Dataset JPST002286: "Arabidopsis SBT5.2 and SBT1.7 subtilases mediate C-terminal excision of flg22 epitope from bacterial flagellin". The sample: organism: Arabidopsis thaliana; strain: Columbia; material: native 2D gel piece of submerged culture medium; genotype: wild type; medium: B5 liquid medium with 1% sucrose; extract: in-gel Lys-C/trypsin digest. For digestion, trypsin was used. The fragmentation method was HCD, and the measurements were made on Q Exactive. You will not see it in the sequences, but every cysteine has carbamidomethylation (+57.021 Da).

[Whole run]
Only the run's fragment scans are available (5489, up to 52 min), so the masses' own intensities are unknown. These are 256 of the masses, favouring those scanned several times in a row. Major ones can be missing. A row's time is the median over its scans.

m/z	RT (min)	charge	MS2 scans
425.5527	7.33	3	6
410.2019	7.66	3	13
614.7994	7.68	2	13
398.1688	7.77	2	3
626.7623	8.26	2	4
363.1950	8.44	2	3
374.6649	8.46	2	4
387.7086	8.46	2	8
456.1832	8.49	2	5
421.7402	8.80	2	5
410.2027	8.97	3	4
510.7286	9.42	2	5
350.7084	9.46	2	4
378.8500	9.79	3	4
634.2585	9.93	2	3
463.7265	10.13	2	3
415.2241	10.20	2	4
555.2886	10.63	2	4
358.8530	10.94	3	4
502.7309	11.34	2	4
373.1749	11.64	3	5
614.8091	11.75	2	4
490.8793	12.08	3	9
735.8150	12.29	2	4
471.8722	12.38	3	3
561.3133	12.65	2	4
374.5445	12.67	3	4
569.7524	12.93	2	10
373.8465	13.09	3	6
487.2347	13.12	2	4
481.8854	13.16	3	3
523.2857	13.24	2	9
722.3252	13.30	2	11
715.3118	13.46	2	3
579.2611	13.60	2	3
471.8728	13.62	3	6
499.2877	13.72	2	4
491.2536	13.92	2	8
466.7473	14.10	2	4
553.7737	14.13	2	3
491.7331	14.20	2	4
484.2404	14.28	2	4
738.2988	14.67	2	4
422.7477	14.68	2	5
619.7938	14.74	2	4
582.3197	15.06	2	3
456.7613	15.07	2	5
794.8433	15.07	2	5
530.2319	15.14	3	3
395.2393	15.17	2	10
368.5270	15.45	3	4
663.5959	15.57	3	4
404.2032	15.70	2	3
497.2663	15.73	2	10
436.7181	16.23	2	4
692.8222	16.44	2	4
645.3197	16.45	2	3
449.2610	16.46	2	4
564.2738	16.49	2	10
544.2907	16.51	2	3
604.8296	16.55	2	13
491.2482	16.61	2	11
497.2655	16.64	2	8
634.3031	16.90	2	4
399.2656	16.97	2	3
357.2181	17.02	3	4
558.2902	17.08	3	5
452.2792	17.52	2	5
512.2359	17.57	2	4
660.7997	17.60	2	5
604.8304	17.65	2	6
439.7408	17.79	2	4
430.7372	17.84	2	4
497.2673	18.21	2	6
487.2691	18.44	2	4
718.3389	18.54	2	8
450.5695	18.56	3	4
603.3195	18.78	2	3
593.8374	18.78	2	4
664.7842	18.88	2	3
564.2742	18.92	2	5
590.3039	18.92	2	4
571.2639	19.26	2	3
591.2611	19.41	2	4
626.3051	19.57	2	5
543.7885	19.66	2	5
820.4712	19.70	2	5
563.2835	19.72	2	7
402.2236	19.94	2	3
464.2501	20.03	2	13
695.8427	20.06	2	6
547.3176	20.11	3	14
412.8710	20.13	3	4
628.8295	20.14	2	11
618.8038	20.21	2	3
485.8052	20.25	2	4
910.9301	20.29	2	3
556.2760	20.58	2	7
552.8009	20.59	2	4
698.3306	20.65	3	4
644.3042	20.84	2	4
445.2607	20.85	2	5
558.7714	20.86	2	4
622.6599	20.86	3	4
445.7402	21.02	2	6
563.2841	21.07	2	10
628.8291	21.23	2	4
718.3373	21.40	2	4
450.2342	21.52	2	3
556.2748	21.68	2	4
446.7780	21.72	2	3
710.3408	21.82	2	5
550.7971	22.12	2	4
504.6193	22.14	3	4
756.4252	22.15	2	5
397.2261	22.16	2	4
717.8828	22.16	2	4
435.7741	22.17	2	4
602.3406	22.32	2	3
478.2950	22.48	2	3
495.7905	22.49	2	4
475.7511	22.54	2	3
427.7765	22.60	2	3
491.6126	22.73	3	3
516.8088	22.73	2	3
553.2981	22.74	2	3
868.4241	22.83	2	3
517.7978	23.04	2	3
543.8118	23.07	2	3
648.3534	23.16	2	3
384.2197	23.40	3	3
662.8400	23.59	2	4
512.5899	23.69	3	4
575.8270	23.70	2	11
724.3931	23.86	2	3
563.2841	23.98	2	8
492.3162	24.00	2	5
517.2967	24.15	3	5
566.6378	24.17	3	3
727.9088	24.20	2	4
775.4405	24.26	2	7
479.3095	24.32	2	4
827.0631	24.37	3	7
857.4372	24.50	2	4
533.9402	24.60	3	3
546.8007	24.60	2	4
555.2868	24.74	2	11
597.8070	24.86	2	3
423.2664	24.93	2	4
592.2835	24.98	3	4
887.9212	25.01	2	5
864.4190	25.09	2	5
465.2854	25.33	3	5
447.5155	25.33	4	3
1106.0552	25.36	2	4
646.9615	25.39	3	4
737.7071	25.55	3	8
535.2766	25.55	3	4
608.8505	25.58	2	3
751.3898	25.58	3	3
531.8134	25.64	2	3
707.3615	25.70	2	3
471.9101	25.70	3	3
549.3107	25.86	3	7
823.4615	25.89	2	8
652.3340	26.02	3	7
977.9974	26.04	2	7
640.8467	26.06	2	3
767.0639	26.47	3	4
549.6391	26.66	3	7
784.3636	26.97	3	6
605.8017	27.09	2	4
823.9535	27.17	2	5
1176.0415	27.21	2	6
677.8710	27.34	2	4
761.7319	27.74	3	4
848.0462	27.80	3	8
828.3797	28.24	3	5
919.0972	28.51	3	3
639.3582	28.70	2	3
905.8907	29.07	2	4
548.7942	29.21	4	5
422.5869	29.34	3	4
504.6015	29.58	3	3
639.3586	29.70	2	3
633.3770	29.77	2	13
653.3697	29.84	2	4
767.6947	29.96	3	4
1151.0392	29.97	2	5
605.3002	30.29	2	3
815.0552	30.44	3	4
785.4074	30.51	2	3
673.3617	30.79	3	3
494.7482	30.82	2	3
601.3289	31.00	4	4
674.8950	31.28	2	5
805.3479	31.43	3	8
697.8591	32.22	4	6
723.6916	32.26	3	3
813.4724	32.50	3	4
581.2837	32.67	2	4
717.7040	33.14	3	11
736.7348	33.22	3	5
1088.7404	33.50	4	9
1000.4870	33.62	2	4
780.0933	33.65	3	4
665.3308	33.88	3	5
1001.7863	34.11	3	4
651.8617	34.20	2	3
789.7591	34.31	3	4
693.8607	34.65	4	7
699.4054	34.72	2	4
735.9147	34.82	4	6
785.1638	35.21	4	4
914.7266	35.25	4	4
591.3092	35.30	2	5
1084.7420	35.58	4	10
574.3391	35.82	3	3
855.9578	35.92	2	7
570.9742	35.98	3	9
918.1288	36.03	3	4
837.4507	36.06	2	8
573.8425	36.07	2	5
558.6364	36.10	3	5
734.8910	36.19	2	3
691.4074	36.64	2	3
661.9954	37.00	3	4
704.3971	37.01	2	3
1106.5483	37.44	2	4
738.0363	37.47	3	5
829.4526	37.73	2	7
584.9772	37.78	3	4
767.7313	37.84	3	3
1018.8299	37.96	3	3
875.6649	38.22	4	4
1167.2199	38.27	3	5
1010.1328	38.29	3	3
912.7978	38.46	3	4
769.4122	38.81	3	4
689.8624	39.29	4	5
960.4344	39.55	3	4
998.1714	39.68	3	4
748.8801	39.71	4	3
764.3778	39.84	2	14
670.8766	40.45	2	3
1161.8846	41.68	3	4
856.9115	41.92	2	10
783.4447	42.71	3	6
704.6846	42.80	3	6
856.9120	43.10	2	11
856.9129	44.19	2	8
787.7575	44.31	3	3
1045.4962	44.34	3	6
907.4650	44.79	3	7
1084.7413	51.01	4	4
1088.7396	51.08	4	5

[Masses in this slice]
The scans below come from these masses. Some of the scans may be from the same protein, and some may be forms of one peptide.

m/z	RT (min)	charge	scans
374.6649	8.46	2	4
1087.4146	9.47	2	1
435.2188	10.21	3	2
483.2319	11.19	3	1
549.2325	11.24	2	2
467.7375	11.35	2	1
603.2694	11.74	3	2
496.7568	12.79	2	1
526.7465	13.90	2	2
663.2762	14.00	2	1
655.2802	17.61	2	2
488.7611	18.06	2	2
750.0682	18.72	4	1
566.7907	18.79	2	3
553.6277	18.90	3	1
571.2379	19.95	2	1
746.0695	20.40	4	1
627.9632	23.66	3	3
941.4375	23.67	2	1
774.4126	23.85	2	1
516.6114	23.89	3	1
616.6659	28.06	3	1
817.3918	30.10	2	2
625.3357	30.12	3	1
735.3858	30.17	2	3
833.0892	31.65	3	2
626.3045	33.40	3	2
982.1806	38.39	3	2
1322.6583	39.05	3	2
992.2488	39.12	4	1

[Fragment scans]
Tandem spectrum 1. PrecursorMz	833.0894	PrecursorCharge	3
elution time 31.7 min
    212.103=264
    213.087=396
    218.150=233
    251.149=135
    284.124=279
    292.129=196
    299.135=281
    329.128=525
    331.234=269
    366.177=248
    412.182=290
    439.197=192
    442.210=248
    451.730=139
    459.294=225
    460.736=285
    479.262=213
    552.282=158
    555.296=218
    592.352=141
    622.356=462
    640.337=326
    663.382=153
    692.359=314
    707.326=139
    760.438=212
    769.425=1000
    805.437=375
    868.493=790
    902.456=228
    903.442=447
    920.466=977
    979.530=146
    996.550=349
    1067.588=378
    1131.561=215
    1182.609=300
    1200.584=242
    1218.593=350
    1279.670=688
Explained peaks: 218.150 y2 | 331.234 y3 | 459.294 y4 | 622.356 y5 | 769.425 y6 | 868.493 y7 | 996.550 y8 | 1067.588 y9 | 1182.609 y10 | 1279.670 y11 | 640.337 y11++ | 329.128 b3 | 442.210 b4 | 555.296 b5 | 692.359 b6 | 805.437 b7 | 920.466 b8 | 460.736 b8++ | 1131.561 b10 | 1218.593 b11 | 979.530 y8-NH3 | 902.456 b8-H2O | 451.730 b8-H2O++ | 1200.584 b11-H2O | 707.326 b13-NH3++ | 212.103 int. PN | 213.087 int. DP | 251.149 int. LH | 284.124 int. PDA | 292.129 int. YQ | 299.135 int. PNS | 366.177 int. HLD | 412.182 int. PDAQ | 439.197 int. FYQ | 479.262 int. LHLD | 552.282 int. FYQL
Match: CPALLHLDPNSPDAQVFYQLAK
Match probability: 99%
Protein: Non-specific lipid transfer protein GPI-anchored 13 (LTPG13, O64864, Arabidopsis thaliana) (or a close relative)

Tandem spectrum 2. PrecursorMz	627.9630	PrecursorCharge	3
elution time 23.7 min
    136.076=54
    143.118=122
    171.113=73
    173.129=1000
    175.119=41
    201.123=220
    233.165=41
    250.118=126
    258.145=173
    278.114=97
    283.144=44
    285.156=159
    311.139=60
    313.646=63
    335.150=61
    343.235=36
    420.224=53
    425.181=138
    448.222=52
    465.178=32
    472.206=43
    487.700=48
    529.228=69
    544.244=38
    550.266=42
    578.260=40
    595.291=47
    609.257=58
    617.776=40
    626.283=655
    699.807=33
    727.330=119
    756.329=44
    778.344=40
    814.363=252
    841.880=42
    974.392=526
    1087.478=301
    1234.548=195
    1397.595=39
Explained peaks: 175.119 y1 | 335.150 y2 | 472.206 y3 | 529.228 y4 | 626.283 y5 | 313.646 y5++ | 727.330 y6 | 814.363 y7 | 974.392 y8 | 487.700 y8++ | 1087.478 y9 | 544.244 y9++ | 1234.548 y10 | 617.776 y10++ | 756.329 y12++ | 201.123 b2 | 258.145 b3 | 609.257 y5-NH3 | 173.129 a2 | 143.118 int. GI-CO | 171.113 int. GI | 250.118 int. NY-CO | 278.114 int. NY | 283.144 int. YF-CO | 285.156 int. GIN | 311.139 int. YF | 425.181 int. NYF | 448.222 int. GINY | 136.076 imm. Y
Match: TVGINYFICSTPGHCR
Match probability: 99%
Protein: Uclacyanin-2 (At2g44790, O80517, Arabidopsis thaliana)

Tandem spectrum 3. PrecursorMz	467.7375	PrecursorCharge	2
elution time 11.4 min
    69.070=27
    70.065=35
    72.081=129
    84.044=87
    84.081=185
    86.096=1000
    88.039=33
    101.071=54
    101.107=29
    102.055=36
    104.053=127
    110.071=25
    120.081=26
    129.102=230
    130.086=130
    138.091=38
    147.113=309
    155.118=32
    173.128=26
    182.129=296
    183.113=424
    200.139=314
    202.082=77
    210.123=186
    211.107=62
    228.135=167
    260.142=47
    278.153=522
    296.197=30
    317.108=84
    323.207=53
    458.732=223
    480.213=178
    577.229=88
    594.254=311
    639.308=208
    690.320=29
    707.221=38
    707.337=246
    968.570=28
Explained peaks: 147.113 y1 | 278.153 y2 | 480.213 y4 | 594.254 y5 | 707.337 y6 | 228.135 b2 | 129.102 y1-H2O | 130.086 y1-NH3 | 260.142 y2-H2O | 577.229 y5-NH3 | 690.320 y6-NH3 | 210.123 b2-H2O | 211.107 b2-NH3 | 323.207 b3-H2O | 639.308 b6-H2O | 101.071 a1 | 200.139 a2 | 458.732 precursor-H2O++ | 202.082 int. NS | 317.108 int. NSD | 72.081 imm. V | 84.044 imm. Q-NH3 | 84.081 imm. K-NH3 | 86.096 imm. L/I | 88.039 imm. D | 101.107 imm. K | 104.053 imm. M
Match: QVINSDMK
Match probability: 99%
Protein: Non-specific lipid transfer protein GPI-anchored 13 (LTPG13, O64864, Arabidopsis thaliana)

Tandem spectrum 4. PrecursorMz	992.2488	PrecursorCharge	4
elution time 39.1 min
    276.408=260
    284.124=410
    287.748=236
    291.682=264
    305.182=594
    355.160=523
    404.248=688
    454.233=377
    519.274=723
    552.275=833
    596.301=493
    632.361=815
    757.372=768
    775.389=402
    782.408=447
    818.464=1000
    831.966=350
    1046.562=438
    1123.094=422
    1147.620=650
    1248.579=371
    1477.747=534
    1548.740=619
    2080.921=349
Explained peaks: 305.182 y3 | 404.248 y4 | 519.274 y5 | 632.361 y6 | 818.464 y8 | 1046.562 y10 | 1147.620 y11 | 1477.747 y14 | 775.389 b8 | 757.372 b8-H2O | 355.160 int. PEQ | 596.301 int. PEQIQ
Match: TSDTLGSIADSVYGGLVSPEQIQVANSETDLSVLDVGTK
Match probability: 60%
Alternative assignments: none of these (40%)
Protein: LysM domain-containing GPI-anchored protein 3 (LYM3, Q6NPN4, Arabidopsis thaliana), if the peptide is right

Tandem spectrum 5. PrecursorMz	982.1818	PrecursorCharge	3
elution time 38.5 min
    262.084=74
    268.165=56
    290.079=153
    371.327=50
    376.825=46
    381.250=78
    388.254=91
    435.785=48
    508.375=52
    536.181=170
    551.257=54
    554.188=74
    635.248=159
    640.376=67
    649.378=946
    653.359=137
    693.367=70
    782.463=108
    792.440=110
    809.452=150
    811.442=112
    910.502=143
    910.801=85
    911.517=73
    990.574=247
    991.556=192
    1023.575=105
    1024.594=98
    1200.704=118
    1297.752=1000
Explained peaks: 388.254 y3 | 990.574 y9 | 1200.704 y11 | 1297.752 y12 | 649.378 y12++ | 290.079 b2 | 554.188 b4 | 640.376 y12-H2O++ | 811.442 y16-NH3++ | 911.517 y18-NH3++ | 536.181 b4-H2O | 635.248 b5-H2O | 262.084 a2 | 268.165 int. PGL | 381.250 int. PGLL
Match: CEYTVWPGLLSNAGVPPLPTTGFVLQK
Match probability: 60%
Alternative assignments: none of these (40%)
Protein: At1g75800/T4O12_2 (At1g75800, Q9LQT4, Arabidopsis thaliana), if the peptide is right

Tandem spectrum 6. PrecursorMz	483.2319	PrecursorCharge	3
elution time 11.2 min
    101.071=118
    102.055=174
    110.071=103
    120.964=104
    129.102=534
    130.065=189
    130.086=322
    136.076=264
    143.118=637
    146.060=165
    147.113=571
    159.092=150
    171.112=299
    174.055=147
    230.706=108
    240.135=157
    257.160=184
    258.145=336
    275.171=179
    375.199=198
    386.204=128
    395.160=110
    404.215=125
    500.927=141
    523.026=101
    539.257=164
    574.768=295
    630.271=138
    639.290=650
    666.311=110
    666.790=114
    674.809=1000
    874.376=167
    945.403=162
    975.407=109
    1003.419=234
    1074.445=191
Explained peaks: 147.113 y1 | 275.171 y2 | 404.215 y3 | 574.768 y9++ | 639.290 y10++ | 674.809 y11++ | 171.112 b2 | 129.102 y1-H2O | 130.086 y1-NH3 | 257.160 y2-H2O | 258.145 y2-NH3 | 386.204 y3-H2O | 143.118 a2 | 101.071 imm. Q | 102.055 imm. E | 159.092 imm. W
Match: VAEERGESWEQK
Match probability: 99%
Protein: Ferredoxin--NADP reductase, root isozyme 1, chloroplastic (RFNR1, Q9M0V6, Arabidopsis thaliana)

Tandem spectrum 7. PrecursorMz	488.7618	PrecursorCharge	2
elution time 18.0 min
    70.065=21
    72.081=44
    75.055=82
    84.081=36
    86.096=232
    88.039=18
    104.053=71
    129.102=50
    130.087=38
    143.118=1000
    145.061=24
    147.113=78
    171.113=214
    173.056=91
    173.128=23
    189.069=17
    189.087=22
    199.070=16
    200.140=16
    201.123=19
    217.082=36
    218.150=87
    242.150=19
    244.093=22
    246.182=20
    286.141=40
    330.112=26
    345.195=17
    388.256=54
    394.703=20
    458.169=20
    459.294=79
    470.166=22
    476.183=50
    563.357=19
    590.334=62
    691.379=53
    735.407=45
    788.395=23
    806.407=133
Explained peaks: 147.113 y1 | 218.150 y2 | 388.256 y4 | 459.294 y5 | 590.334 y6 | 691.379 y7 | 806.407 y8 | 171.113 b2 | 286.141 b3 | 129.102 y1-H2O | 130.087 y1-NH3 | 200.140 y2-H2O | 201.123 y2-NH3 | 788.395 y8-H2O | 394.703 y8-H2O++ | 143.118 a2 | 189.087 int. DT-CO | 199.070 int. DT-H2O | 217.082 int. DT | 242.150 int. AGI | 84.081 imm. K-NH3 | 86.096 imm. L/I | 88.039 imm. D | 104.053 imm. M
Match: GIDTMAGIAK
Match probability: 99%
Protein: LysM domain-containing GPI-anchored protein 3 (LYM3, Q6NPN4, Arabidopsis thaliana)

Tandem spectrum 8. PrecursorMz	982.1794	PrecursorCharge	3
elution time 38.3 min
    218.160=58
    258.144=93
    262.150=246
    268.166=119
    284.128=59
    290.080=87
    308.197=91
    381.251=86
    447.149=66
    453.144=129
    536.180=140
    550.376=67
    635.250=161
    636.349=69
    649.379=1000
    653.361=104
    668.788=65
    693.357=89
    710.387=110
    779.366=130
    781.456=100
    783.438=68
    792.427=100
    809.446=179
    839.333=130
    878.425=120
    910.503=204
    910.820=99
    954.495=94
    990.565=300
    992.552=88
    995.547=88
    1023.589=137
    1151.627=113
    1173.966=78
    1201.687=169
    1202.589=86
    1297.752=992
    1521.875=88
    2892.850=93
Explained peaks: 990.565 y9 | 1297.752 y12 | 649.379 y12++ | 290.080 b2 | 453.144 b3 | 839.333 b6 | 258.144 y2-NH3 | 536.180 b4-H2O | 635.250 b5-H2O | 268.166 int. PGL | 308.197 int. PPL | 381.251 int. PGLL
Match: CEYTVWPGLLSNAGVPPLPTTGFVLQK
Match probability: 60%
Alternative assignments: none of these (40%)
Protein: At1g75800/T4O12_2 (At1g75800, Q9LQT4, Arabidopsis thaliana), if the peptide is right

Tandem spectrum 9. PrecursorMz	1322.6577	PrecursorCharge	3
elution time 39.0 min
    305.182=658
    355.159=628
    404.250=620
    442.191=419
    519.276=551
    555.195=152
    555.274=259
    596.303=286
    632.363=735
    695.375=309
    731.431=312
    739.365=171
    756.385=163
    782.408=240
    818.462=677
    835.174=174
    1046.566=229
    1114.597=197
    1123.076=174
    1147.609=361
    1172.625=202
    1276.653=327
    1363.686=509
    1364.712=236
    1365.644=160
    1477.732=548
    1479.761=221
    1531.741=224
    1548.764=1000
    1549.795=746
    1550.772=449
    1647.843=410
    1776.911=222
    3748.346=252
Explained peaks: 305.182 y3 | 404.250 y4 | 519.276 y5 | 632.363 y6 | 731.431 y7 | 818.462 y8 | 1046.566 y10 | 1147.609 y11 | 1276.653 y12 | 1363.686 y13 | 1477.732 y14 | 739.365 y14++ | 1548.764 y15 | 1647.843 y16 | 1531.741 y15-NH3 | 355.159 int. PEQ | 442.191 int. SPEQ | 596.303 int. PEQIQ
Match: TSDTLGSIADSVYGGLVSPEQIQVANSETDLSVLDVGTK
Match probability: 90%
Protein: LysM domain-containing GPI-anchored protein 3 (LYM3, Q6NPN4, Arabidopsis thaliana)

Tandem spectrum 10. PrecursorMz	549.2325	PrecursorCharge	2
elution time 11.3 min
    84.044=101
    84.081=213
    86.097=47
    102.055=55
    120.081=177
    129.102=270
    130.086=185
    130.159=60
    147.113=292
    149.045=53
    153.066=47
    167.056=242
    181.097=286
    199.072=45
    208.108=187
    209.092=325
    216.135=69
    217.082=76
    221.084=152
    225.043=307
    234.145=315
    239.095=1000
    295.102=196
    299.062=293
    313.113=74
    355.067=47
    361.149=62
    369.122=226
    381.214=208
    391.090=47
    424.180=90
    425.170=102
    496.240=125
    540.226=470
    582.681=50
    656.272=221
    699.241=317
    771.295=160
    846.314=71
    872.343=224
Explained peaks: 147.113 y1 | 234.145 y2 | 381.214 y3 | 496.240 y4 | 656.272 y5 | 771.295 y6 | 872.343 y7 | 129.102 y1-H2O | 130.086 y1-NH3 | 216.135 y2-H2O | 208.108 b2-H2O | 209.092 b2-NH3 | 424.180 b4-H2O | 425.170 b4-NH3 | 699.241 b6-H2O | 846.314 b7-H2O | 540.226 precursor-H2O++ | 199.072 int. TD-H2O | 217.082 int. TD | 391.090 int. DCD | 84.044 imm. Q-NH3 | 84.081 imm. K-NH3 | 120.081 imm. F
Match: QPTDCDFSK
Match probability: 99%
Protein: Glucan endo-1,3-beta-glucosidase 7 (At4g34480, Q9M069, Arabidopsis thaliana)

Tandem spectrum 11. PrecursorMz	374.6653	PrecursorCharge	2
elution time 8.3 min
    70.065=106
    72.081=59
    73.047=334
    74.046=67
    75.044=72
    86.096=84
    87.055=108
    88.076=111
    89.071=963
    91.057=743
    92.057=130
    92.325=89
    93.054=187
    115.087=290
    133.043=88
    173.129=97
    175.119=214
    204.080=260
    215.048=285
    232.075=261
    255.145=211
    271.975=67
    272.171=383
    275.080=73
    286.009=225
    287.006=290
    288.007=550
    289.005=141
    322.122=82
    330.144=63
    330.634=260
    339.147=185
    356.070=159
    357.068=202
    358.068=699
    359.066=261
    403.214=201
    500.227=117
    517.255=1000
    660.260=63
Explained peaks: none made
Match: no reliable match

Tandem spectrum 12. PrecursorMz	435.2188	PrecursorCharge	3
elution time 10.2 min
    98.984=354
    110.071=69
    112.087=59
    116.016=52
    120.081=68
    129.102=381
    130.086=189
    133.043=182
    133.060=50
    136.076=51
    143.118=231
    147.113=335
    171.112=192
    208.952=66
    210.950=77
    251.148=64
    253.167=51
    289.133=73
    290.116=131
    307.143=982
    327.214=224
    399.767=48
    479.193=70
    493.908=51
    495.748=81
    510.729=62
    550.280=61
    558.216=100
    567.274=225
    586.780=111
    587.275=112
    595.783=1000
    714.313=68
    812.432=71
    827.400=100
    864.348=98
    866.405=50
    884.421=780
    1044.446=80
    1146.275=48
Explained peaks: 147.113 y1 | 307.143 y2 | 479.193 y4 | 864.348 y9 | 510.729 y10++ | 567.274 y11++ | 595.783 y12++ | 171.112 b2 | 129.102 y1-H2O | 130.086 y1-NH3 | 289.133 y2-H2O | 290.116 y2-NH3 | 586.780 y12-H2O++ | 587.275 y12-NH3++ | 143.118 a2 | 327.214 int. GIR | 112.087 imm. R-NH3 | 133.043 imm. C(cam)
Match: LGIRPSGGSGDCK
Match probability: 99%
Protein: Pathogenesis-related protein 5 (At1g75040, P28493, Arabidopsis thaliana)

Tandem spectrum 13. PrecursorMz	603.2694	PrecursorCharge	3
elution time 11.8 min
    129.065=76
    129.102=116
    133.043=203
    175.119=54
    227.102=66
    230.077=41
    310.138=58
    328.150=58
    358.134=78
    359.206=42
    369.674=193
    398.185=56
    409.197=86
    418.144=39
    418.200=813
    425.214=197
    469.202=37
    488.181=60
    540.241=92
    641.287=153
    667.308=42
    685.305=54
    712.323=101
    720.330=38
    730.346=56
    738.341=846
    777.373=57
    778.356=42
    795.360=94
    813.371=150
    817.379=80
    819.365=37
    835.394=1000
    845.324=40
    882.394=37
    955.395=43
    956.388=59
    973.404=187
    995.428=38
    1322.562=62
Explained peaks: 175.119 y1 | 425.214 y3 | 540.241 y4 | 641.287 y5 | 738.341 y6 | 369.674 y6++ | 835.394 y7 | 418.200 y7++ | 995.428 y8 | 1322.562 y11 | 129.065 b2 | 358.134 b4 | 712.323 b7 | 813.371 b8 | 973.404 b9 | 720.330 y6-H2O | 817.379 y7-H2O | 409.197 y7-H2O++ | 469.202 b5-NH3 | 795.360 b8-H2O | 398.185 b8-H2O++ | 955.395 b9-H2O | 227.102 int. PE | 230.077 int. ND | 310.138 int. PET-H2O | 328.150 int. PET | 488.181 int. PETC | 133.043 imm. C(cam)
Match: GANDKPETCPPTDYSR
Match probability: 99%
Protein: Pathogenesis-related protein 5 (At1g75040, P28493, Arabidopsis thaliana)

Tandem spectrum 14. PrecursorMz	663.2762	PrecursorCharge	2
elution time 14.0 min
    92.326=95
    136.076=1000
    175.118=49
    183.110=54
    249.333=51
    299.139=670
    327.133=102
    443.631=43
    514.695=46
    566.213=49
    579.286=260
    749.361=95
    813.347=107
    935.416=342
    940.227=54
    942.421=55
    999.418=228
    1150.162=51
Explained peaks: 175.118 y1 | 579.286 y5 | 813.347 y7 | 999.418 y9 | 327.133 b2 | 935.416 y9-CH4SO | 299.139 a2 | 136.076 imm. Y
Match: YYGESM[Oxidation]PYGSR
Match probability: 90%
Protein: 2-oxoglutarate dehydrogenase, mitochondrial (AT9943_LOCUS23167, A0A7G2FPY4, Arabidopsis thaliana)

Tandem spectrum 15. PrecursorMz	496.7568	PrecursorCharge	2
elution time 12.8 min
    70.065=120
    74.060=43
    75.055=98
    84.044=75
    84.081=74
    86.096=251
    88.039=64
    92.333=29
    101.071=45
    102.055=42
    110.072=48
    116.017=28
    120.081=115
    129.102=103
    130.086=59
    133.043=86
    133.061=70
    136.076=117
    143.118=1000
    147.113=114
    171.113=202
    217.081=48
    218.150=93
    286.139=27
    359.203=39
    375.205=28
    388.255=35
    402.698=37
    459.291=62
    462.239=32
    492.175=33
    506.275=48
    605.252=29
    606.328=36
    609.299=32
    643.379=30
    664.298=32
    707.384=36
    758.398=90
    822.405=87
Relative to scan 7, this peptide measures about 15.99 Da heavier. Recurring here: scan 7's b2, b3, y1, y2, y4 and y5. Shifted by that mass: that scan's y6 to 606.328, y7 to 707.384, y8 to 822.405.
Explained peaks: 147.113 y1 | 218.150 y2 | 388.255 y4 | 459.291 y5 | 606.328 y6 | 707.384 y7 | 822.405 y8 | 171.113 b2 | 286.139 b3 | 605.252 b6 | 129.102 y1-H2O | 130.086 y1-NH3 | 643.379 y7-CH4SO | 402.698 y8-H2O++ | 143.118 a2 | 217.081 int. DT | 74.060 imm. T | 84.081 imm. K-NH3 | 86.096 imm. L/I | 88.039 imm. D
Match: GIDTM[Oxidation]AGIAK
Match probability: 99%
Protein: LysM domain-containing GPI-anchored protein 3 (LYM3, Q6NPN4, Arabidopsis thaliana)

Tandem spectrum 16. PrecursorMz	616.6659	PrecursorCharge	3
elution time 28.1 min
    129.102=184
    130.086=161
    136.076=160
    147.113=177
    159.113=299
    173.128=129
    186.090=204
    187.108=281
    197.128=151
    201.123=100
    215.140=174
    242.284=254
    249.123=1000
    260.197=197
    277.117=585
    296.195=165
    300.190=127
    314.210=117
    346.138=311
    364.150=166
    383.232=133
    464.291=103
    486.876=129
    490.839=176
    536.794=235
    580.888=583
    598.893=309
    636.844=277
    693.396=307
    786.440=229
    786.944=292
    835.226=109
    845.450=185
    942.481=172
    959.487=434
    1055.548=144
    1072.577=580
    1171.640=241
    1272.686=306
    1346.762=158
Explained peaks: 147.113 y1 | 260.197 y2 | 845.450 y7 | 959.487 y8 | 1072.577 y9 | 536.794 y9++ | 1171.640 y10 | 1272.686 y11 | 636.844 y11++ | 693.396 y12++ | 786.440 y14++ | 277.117 b2 | 364.150 b3 | 129.102 y1-H2O | 130.086 y1-NH3 | 942.481 y8-NH3 | 1055.548 y9-NH3 | 346.138 b3-H2O | 249.123 a2 | 159.113 int. SV-CO | 173.128 int. TV-CO | 187.108 int. SV | 197.128 int. LT-H2O | 201.123 int. TV | 215.140 int. LT | 296.195 int. VLT-H2O | 300.190 int. SVL | 314.210 int. VLT | 786.944 y14++ iso1
Match: FESVLTVLNNGREELK
Match probability: 99%
Protein: COBRA-like protein 9 (COBL9, Q9FJ13, Arabidopsis thaliana)

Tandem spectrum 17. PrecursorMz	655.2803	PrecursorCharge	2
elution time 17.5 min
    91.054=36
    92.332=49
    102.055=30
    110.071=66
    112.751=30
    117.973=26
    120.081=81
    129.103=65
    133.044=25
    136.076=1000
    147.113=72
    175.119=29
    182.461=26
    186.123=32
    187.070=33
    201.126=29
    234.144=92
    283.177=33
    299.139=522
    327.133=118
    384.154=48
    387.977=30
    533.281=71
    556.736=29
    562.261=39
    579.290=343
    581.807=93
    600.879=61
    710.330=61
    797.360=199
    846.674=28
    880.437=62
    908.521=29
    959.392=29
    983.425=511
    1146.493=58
Relative to scan 14, this peptide measures about 15.99 Da lighter. Recurring here: that scan's b2, y1 and y5. Shifted by that mass: scan 14's y7 to 797.360, y9 to 983.425.
Explained peaks: 175.119 y1 | 579.290 y5 | 710.330 y6 | 797.360 y7 | 983.425 y9 | 1146.493 y10 | 327.133 b2 | 384.154 b3 | 562.261 y5-NH3 | 299.139 a2 | 187.070 int. GE | 102.055 imm. E | 136.076 imm. Y
Match: YYGESMPYGSR
Match probability: 99%
Protein: 2-oxoglutarate dehydrogenase, mitochondrial (AT9943_LOCUS23167, A0A7G2FPY4, Arabidopsis thaliana)

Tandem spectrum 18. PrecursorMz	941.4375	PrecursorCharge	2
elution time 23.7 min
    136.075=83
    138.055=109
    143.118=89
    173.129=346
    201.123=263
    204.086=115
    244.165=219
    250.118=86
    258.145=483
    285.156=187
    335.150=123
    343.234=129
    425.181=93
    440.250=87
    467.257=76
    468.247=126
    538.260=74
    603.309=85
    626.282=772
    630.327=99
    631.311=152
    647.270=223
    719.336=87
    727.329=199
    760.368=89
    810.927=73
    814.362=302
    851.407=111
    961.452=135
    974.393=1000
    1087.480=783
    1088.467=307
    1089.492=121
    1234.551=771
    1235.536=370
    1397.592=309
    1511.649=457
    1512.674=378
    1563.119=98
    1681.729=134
The same neutral mass as scan 2, in a different charge state and at about the same time. Recurring here: scan 2's b3, y2, y5, y6, y7, y8, y9 and y10.
Explained peaks: 335.150 y2 | 626.282 y5 | 727.329 y6 | 814.362 y7 | 974.393 y8 | 1087.480 y9 | 1234.551 y10 | 1511.649 y12 | 201.123 b2 | 258.145 b3 | 467.257 b5-H2O | 468.247 b5-NH3 | 630.327 b6-H2O | 631.311 b6-NH3 | 173.129 a2 | 285.156 int. GIN | 425.181 int. NYF | 136.075 imm. Y
Match: TVGINYFICSTPGHCR
Match probability: 99%
Protein: Uclacyanin-2 (At2g44790, O80517, Arabidopsis thaliana)

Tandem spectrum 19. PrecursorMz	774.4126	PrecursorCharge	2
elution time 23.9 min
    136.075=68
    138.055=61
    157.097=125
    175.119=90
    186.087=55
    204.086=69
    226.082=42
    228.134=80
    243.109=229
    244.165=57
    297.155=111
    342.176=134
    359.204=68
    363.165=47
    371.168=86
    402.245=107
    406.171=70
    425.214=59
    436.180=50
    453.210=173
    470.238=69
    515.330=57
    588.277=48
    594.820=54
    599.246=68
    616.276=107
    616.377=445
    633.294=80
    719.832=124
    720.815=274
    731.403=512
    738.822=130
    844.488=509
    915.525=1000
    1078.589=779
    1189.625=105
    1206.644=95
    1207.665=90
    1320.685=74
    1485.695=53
Explained peaks: 175.119 y1 | 402.245 y3 | 515.330 y4 | 616.377 y5 | 731.403 y6 | 844.488 y7 | 915.525 y8 | 1078.589 y9 | 1206.644 y10 | 1320.685 y11 | 157.097 b2 | 228.134 b3 | 342.176 b4 | 470.238 b5 | 633.294 b6 | 1189.625 y10-NH3 | 594.820 y10-H2O++ | 453.210 b5-NH3 | 616.276 b6-NH3 | 186.087 int. AN | 243.109 int. NQ | 363.165 int. QYA | 371.168 int. GANQ | 406.171 int. NQY | 136.075 imm. Y
Match: VGANQYAIDTINLR
Match probability: 99%
Protein: Heparanase-like protein 3 (At5g34940, Q9FZP1, Arabidopsis thaliana)

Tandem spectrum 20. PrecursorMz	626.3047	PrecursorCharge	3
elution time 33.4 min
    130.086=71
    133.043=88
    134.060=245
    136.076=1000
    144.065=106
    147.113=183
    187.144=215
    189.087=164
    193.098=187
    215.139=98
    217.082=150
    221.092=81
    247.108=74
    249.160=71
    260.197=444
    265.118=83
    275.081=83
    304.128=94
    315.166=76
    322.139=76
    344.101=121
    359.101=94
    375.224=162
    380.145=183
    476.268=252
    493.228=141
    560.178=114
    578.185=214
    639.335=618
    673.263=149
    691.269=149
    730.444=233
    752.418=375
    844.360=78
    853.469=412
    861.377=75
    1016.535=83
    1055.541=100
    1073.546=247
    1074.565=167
Explained peaks: 147.113 y1 | 260.197 y2 | 375.224 y3 | 476.268 y4 | 639.335 y5 | 752.418 y6 | 853.469 y7 | 1016.535 y8 | 1073.546 y9 | 217.082 b2 | 578.185 b5 | 691.269 b6 | 861.377 b8 | 130.086 y1-NH3 | 1055.541 y9-H2O | 359.101 b3-H2O | 560.178 b5-H2O | 673.263 b6-H2O | 189.087 a2 | 187.144 int. TL-CO | 193.098 int. GY-CO | 215.139 int. TL | 221.092 int. GY | 247.108 int. YT-H2O | 265.118 int. YT | 275.081 int. CN | 304.128 int. GYT-H2O | 315.166 int. NSL | 322.139 int. GYT | 380.145 int. YTD | 493.228 int. LYTD | 133.043 imm. C(cam) | 136.076 imm. Y
Match: DTCNSLLGYTLYTDLK
Match probability: 99%
Protein: LysM domain-containing GPI-anchored protein 3 (LYM3, Q6NPN4, Arabidopsis thaliana)

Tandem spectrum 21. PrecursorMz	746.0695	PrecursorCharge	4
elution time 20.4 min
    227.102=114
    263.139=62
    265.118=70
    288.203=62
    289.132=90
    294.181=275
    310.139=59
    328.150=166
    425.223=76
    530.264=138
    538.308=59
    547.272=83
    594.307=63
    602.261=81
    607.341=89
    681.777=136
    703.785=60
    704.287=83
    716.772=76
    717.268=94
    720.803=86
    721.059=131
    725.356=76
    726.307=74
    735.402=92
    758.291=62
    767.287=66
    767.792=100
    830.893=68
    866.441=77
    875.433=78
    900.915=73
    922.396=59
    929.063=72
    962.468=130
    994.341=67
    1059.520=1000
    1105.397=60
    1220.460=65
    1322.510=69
Explained peaks: 294.181 y2 | 425.223 y3 | 538.308 y4 | 875.433 y7 | 962.468 y8 | 1059.520 y9 | 530.264 y9++ | 594.307 y10++ | 830.893 y14++ | 328.150 b3 | 1220.460 b11 | 767.287 b14++ | 900.915 y16-H2O++ | 310.139 b3-H2O | 758.291 b14-H2O++ | 227.102 int. PE | 289.132 int. CK | 602.261 int. PDTCK | 767.792 b14++ iso1
Match: TPEYCCSGAHGTPDTCKPSSYSLMFK
Match probability: 90%
Protein: At1g75800/T4O12_2 (At1g75800, Q9LQT4, Arabidopsis thaliana)

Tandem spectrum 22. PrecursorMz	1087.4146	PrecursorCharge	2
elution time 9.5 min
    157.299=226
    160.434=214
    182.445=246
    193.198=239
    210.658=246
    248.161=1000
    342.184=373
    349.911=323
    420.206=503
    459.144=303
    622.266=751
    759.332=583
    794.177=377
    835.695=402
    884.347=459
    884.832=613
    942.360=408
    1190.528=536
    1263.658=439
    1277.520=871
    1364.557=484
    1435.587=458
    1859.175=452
Explained peaks: 248.161 y2 | 420.206 y4 | 622.266 y6 | 759.332 y7 | 1277.520 y12 | 1364.557 y13 | 1435.587 y14 | 884.347 y17++
Match: AGYDGCDASSSTENHSDGDTK
Match probability: 90%
Protein: Uclacyanin-2 (At2g44790, O80517, Arabidopsis thaliana)

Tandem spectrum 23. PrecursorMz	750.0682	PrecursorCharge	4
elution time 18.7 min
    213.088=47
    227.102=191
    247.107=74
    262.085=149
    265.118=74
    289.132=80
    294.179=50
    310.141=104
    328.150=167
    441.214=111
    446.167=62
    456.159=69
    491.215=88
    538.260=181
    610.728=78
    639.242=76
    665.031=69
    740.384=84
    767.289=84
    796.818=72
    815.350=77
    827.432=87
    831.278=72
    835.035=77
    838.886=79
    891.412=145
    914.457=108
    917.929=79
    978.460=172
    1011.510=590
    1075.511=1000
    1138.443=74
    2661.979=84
Against scan 21, this peptide measures about 15.99 Da heavier. Recurring here: scan 21's b3, b14++ and y2. Shifted by that mass, divided by the ion's charge: that scan's y3 to 441.214, y7 to 891.412, y8 to 978.460, y9 to 1075.511, y9++ to 538.260.
Explained peaks: 294.179 y2 | 441.214 y3 | 891.412 y7 | 978.460 y8 | 1075.511 y9 | 538.260 y9++ | 838.886 y14++ | 917.929 y16++ | 328.150 b3 | 491.215 b4 | 610.728 b11++ | 767.289 b14++ | 827.432 y7-CH4SO | 914.457 y8-CH4SO | 1011.510 y9-CH4SO | 310.141 b3-H2O | 213.088 int. PD | 227.102 int. PE | 262.085 int. TC | 289.132 int. CK
Match: TPEYCCSGAHGTPDTCKPSSYSLM[Oxidation]FK
Match probability: 90%
Protein: At1g75800/T4O12_2 (At1g75800, Q9LQT4, Arabidopsis thaliana)

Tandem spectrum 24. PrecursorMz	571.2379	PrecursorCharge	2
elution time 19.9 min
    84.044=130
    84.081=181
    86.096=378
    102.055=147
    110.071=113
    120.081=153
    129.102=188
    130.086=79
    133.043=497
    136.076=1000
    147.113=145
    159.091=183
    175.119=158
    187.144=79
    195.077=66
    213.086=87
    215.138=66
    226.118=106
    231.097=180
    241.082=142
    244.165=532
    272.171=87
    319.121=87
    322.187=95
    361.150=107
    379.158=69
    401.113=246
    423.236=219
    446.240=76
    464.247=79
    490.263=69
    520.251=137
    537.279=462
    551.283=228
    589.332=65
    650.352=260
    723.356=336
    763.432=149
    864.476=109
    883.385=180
Explained peaks: 175.119 y1 | 322.187 y2 | 423.236 y3 | 537.279 y4 | 723.356 y5 | 883.385 y6 | 520.251 y4-NH3 | 241.082 b2-H2O | 401.113 b3-H2O | 102.055 a1 | 231.097 a2 | 84.044 imm. E-H2O | 120.081 imm. F | 133.043 imm. C(cam) | 159.091 imm. W
Match: EECWNTFR
Match probability: 99%
Protein: 2-oxoglutarate dehydrogenase, mitochondrial (AT9943_LOCUS23167, A0A7G2FPY4, Arabidopsis thaliana)

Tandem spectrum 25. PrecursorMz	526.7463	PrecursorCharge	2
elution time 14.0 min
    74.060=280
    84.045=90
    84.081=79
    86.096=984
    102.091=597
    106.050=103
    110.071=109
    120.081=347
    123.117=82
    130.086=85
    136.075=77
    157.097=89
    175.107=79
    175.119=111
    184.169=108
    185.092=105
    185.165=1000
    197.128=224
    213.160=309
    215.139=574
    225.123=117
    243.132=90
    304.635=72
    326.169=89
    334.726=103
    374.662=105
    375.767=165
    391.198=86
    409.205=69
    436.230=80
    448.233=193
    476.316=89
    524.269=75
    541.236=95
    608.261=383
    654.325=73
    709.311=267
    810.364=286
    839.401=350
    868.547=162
Explained peaks: 175.119 y1 | 448.233 y3 | 608.261 y4 | 304.635 y4++ | 709.311 y5 | 810.364 y6 | 243.132 b2 | 225.123 b2-H2O | 326.169 b3-H2O | 215.139 a2 | 74.060 imm. T | 84.045 imm. E-H2O | 86.096 imm. L/I
Match: ELTTCCIR
Match probability: 99%
Protein: COBRA-like protein 9 (COBL9, Q9FJ13, Arabidopsis thaliana)

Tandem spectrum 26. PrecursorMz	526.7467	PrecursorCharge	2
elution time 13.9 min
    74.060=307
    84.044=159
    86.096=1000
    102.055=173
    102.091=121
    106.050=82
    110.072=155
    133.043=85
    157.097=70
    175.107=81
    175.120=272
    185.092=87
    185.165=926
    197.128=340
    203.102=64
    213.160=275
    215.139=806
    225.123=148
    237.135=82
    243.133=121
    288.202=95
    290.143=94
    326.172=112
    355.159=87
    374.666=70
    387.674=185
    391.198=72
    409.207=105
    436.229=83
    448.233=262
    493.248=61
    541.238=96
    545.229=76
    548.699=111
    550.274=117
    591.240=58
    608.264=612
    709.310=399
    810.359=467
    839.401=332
Same precursor as scan 25 and at about the same time. Shared peaks include scan 25's b2, y1, y3, y4, y5 and y6.
Explained peaks: 175.120 y1 | 288.202 y2 | 448.233 y3 | 608.264 y4 | 709.310 y5 | 355.159 y5++ | 810.359 y6 | 243.133 b2 | 591.240 y4-NH3 | 225.123 b2-H2O | 326.172 b3-H2O | 102.055 a1 | 215.139 a2 | 175.107 int. TT-CO | 185.092 int. TT-H2O | 203.102 int. TT | 74.060 imm. T | 84.044 imm. E-H2O | 86.096 imm. L/I | 133.043 imm. C(cam)
Match: ELTTCCIR
Match probability: 99%
Protein: COBRA-like protein 9 (COBL9, Q9FJ13, Arabidopsis thaliana)

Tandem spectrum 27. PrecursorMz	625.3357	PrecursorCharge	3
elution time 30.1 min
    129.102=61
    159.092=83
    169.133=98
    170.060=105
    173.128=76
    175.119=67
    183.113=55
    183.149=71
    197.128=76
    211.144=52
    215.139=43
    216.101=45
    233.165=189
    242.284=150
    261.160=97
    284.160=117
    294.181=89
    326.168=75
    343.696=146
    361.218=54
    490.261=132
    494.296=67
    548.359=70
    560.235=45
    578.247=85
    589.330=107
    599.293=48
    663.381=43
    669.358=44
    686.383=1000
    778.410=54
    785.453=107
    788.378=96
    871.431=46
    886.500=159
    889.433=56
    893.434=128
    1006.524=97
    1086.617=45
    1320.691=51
Explained peaks: 175.119 y1 | 159.092 imm. W
Match: KGVGWTVGDGESIKVWR
Match probability: 50%
Alternative assignments: none of these (50%)
Another precursor seems to contribute: WEQIADKLDDDLFIR [z=3] - 548.359 y4 | 663.381 y5 | 778.410 y6 | 871.431 b7 | 893.434 y7 | 1006.524 y8

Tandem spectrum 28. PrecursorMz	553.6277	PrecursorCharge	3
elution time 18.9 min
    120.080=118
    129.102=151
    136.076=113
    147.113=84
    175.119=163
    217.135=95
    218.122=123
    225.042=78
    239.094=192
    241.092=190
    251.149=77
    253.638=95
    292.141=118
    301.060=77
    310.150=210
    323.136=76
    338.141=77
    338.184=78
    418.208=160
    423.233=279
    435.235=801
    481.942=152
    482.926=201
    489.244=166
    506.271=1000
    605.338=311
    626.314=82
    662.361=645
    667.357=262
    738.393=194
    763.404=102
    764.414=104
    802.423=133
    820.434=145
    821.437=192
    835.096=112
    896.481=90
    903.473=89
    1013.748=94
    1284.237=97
Explained peaks: 175.119 y1 | 338.184 y2 | 435.235 y3 | 218.122 y3++ | 506.271 y4 | 253.638 y4++ | 605.338 y5 | 662.361 y6 | 763.404 y7 | 820.434 y8 | 310.150 b3 | 423.233 b4 | 667.357 b6 | 738.393 b7 | 418.208 y3-NH3 | 489.244 y4-NH3 | 802.423 y8-H2O | 903.473 y9-H2O | 292.141 b3-H2O | 821.437 b8-H2O | 251.149 int. HI | 136.076 imm. Y
Match: ATHIMIATGTGVAPYR
Match probability: 99%
Protein: Ferredoxin--NADP reductase, root isozyme 1, chloroplastic (RFNR1, Q9M0V6, Arabidopsis thaliana) (or a close relative)

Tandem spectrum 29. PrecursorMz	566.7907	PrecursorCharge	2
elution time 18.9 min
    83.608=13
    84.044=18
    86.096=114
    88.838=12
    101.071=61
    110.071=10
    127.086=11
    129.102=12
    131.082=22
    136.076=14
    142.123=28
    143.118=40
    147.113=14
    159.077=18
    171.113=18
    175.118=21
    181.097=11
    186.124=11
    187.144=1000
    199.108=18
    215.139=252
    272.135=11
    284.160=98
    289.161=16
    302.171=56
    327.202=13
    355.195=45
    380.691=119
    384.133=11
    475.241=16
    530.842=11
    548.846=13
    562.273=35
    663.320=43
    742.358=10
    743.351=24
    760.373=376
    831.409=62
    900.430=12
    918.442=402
Explained peaks: 175.118 y1 | 289.161 y3 | 475.241 y4 | 562.273 y5 | 663.320 y6 | 760.373 y7 | 380.691 y7++ | 831.409 y8 | 918.442 y9 | 215.139 b2 | 302.171 b3 | 272.135 y3-NH3 | 742.358 y7-H2O | 743.351 y7-NH3 | 900.430 y9-H2O | 284.160 b3-H2O | 355.195 b4-H2O | 187.144 a2 | 131.082 int. SA-CO | 159.077 int. SA | 171.113 int. PT-CO | 181.097 int. PT-H2O | 199.108 int. PT | 86.096 imm. L/I
Match: TISAPTSWGGR
Match probability: 99%
Protein: At1g75800/T4O12_2 (At1g75800, Q9LQT4, Arabidopsis thaliana)

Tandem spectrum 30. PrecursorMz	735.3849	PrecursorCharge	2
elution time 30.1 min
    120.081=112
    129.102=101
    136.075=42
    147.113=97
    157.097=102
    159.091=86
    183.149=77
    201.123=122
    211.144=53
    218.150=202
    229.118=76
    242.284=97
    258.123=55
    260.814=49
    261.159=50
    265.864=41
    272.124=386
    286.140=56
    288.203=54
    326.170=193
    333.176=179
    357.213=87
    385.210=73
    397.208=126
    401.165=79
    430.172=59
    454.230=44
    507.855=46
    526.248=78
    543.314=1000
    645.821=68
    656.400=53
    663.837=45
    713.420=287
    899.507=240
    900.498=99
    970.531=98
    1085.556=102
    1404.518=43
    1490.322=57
Explained peaks: 147.113 y1 | 218.150 y2 | 333.176 y3 | 543.314 y5 | 656.400 y6 | 713.420 y7 | 357.213 y7++ | 899.507 y8 | 970.531 y9 | 1085.556 y10 | 157.097 b2 | 272.124 b3 | 385.210 b4 | 201.123 y2-NH3 | 129.102 a2 | 183.149 int. IP-CO | 211.144 int. IP | 229.118 int. DL | 258.123 int. AW | 286.140 int. GDL | 326.170 int. PID | 397.208 int. PIDA | 401.165 int. GDLD | 430.172 int. DAWG | 159.091 imm. W
Match: VGDLDAWGIPIDAK
Match probability: 99%
Protein: Early nodulin-like protein 8 (ENODL8, Q6NLD7, Arabidopsis thaliana)

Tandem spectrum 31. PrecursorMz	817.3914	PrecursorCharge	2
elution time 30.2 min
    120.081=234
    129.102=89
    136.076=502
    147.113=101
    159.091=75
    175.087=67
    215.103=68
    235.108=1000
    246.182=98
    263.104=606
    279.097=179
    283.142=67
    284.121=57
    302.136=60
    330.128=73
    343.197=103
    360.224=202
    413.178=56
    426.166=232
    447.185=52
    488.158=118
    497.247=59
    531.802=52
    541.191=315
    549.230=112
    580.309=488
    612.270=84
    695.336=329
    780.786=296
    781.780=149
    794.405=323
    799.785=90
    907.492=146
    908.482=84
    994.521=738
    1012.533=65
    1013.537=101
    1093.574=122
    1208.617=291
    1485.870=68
Explained peaks: 147.113 y1 | 246.182 y2 | 360.224 y3 | 580.309 y5 | 695.336 y6 | 794.405 y7 | 907.492 y8 | 994.521 y9 | 1208.617 y11 | 263.104 b2 | 426.166 b3 | 541.191 b4 | 129.102 y1-H2O | 343.197 y3-NH3 | 235.108 a2 | 215.103 int. DV | 279.097 int. YD | 302.136 int. DVS | 120.081 imm. F | 136.076 imm. Y
Match: DFYDVSLVDGYNVK
Match probability: 99%
Protein: Pathogenesis-related protein 5 (At1g75040, P28493, Arabidopsis thaliana)

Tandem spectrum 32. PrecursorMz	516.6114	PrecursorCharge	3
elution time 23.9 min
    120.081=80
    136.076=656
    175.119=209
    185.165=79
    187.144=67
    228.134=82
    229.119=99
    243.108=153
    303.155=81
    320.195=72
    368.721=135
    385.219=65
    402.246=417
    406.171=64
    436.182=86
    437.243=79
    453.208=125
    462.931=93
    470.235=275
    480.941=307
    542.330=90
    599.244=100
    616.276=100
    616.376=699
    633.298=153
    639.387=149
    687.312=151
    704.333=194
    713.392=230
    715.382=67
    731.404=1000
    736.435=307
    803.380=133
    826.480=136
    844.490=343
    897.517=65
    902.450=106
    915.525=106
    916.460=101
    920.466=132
The same neutral mass as scan 19, at another charge and at about the same time. The peaks in common include that scan's b5, b6, y1, y3, y5, y6, y7 and y8.
Explained peaks: 175.119 y1 | 402.246 y3 | 616.376 y5 | 731.404 y6 | 844.490 y7 | 915.525 y8 | 228.134 b3 | 470.235 b5 | 633.298 b6 | 704.333 b7 | 385.219 y3-NH3 | 713.392 y6-H2O | 826.480 y7-H2O | 897.517 y8-H2O | 453.208 b5-NH3 | 616.276 b6-NH3 | 687.312 b7-NH3 | 229.119 int. ID | 243.108 int. NQ | 406.171 int. NQY | 136.076 imm. Y
Match: VGANQYAIDTINLR
Match probability: 99%
Protein: Heparanase-like protein 3 (At5g34940, Q9FZP1, Arabidopsis thaliana)

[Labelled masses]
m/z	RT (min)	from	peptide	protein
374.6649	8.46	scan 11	unassigned	-
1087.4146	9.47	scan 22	AGYDGCDASSSTENHSDGDTK	At2g44790
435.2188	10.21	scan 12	LGIRPSGGSGDCK	At1g75040
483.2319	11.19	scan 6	VAEERGESWEQK	RFNR1
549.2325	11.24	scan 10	QPTDCDFSK	At4g34480
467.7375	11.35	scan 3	QVINSDMK	LTPG13
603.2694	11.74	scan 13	GANDKPETCPPTDYSR	At1g75040
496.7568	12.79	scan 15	GIDTM[Oxidation]AGIAK	LYM3
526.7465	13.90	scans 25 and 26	ELTTCCIR	COBL9
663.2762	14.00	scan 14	YYGESM[Oxidation]PYGSR	2-oxoglutarate dehydrogenase, mitochondrial (A0A7G2FPY4)
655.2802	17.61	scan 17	YYGESMPYGSR	2-oxoglutarate dehydrogenase, mitochondrial (A0A7G2FPY4)
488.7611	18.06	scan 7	GIDTMAGIAK	LYM3
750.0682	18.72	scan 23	TPEYCCSGAHGTPDTCKPSSYSLM[Oxidation]FK	At1g75800/T4O12_2 (Q9LQT4)
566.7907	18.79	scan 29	TISAPTSWGGR	At1g75800/T4O12_2 (Q9LQT4)
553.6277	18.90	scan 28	ATHIMIATGTGVAPYR	RFNR1 (or a close relative)
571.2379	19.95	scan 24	EECWNTFR	2-oxoglutarate dehydrogenase, mitochondrial (A0A7G2FPY4)
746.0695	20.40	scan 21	TPEYCCSGAHGTPDTCKPSSYSLMFK	At1g75800/T4O12_2 (Q9LQT4)
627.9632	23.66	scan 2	TVGINYFICSTPGHCR	At2g44790
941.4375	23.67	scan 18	TVGINYFICSTPGHCR	At2g44790
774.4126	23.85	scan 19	VGANQYAIDTINLR	At5g34940
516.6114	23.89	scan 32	VGANQYAIDTINLR	At5g34940
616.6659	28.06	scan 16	FESVLTVLNNGREELK	COBL9
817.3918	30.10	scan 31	DFYDVSLVDGYNVK	At1g75040
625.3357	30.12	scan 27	KGVGWTVGDGESIKVWR (only a guess)	-
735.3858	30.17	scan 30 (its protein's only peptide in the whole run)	VGDLDAWGIPIDAK	ENODL8 (rests on one peptide)
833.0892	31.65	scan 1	CPALLHLDPNSPDAQVFYQLAK	LTPG13 (or a close relative)
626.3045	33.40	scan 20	DTCNSLLGYTLYTDLK	LYM3
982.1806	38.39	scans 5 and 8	CEYTVWPGLLSNAGVPPLPTTGFVLQK (uncertain)	At1g75800/T4O12_2 (Q9LQT4), if the peptide is right
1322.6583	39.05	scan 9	TSDTLGSIADSVYGGLVSPEQIQVANSETDLSVLDVGTK	LYM3
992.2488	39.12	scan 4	TSDTLGSIADSVYGGLVSPEQIQVANSETDLSVLDVGTK (uncertain)	LYM3, if the peptide is right

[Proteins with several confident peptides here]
- Scans 1 and 3: 2 peptides of Non-specific lipid transfer protein GPI-anchored 13 (LTPG13, O64864, Arabidopsis thaliana). These scans cover residues 67-74 and 113-134 of its 205 residues. 1 of the peptides could also come from a close relative.
- Scans 2, 18 and 22: 2 peptides of Uclacyanin-2 (At2g44790, O80517, Arabidopsis thaliana). These scans cover residues 73-93 and 98-113 of its 202 residues.
- Scans 6 and 28: 2 peptides of Ferredoxin--NADP reductase, root isozyme 1, chloroplastic (RFNR1, Q9M0V6, Arabidopsis thaliana). These scans cover residues 228-243 and 352-363 of its 378 residues. 1 of the peptides could also come from a close relative.
- Scans 7, 9, 15 and 20: 3 peptides of LysM domain-containing GPI-anchored protein 3 (LYM3, Q6NPN4, Arabidopsis thaliana). These scans cover residues 35-50, 113-151 and 179-188 of its 423 residues. Scan 4 may belong here too.
- Scans 12, 13 and 31: 3 peptides of Pathogenesis-related protein 5 (At1g75040, P28493, Arabidopsis thaliana). These scans cover residues 121-147 and 190-205 of its 239 residues.
- Scans 14, 17 and 24: 2 peptides of 2-oxoglutarate dehydrogenase, mitochondrial (AT9943_LOCUS23167, A0A7G2FPY4, Arabidopsis thaliana). These scans cover residues 1118-1128 and 1381-1388 of its 1497 residues.
- Scans 16, 25 and 26: 2 peptides of COBRA-like protein 9 (COBL9, Q9FJ13, Arabidopsis thaliana). These scans cover residues 72-87 and 189-196 of its 663 residues.
- Scans 21, 23 and 29: 2 peptides of At1g75800/T4O12_2 (At1g75800, Q9LQT4, Arabidopsis thaliana). These scans cover residues 62-72 and 191-216 of its 330 residues. Scans 5 and 8 may belong here too.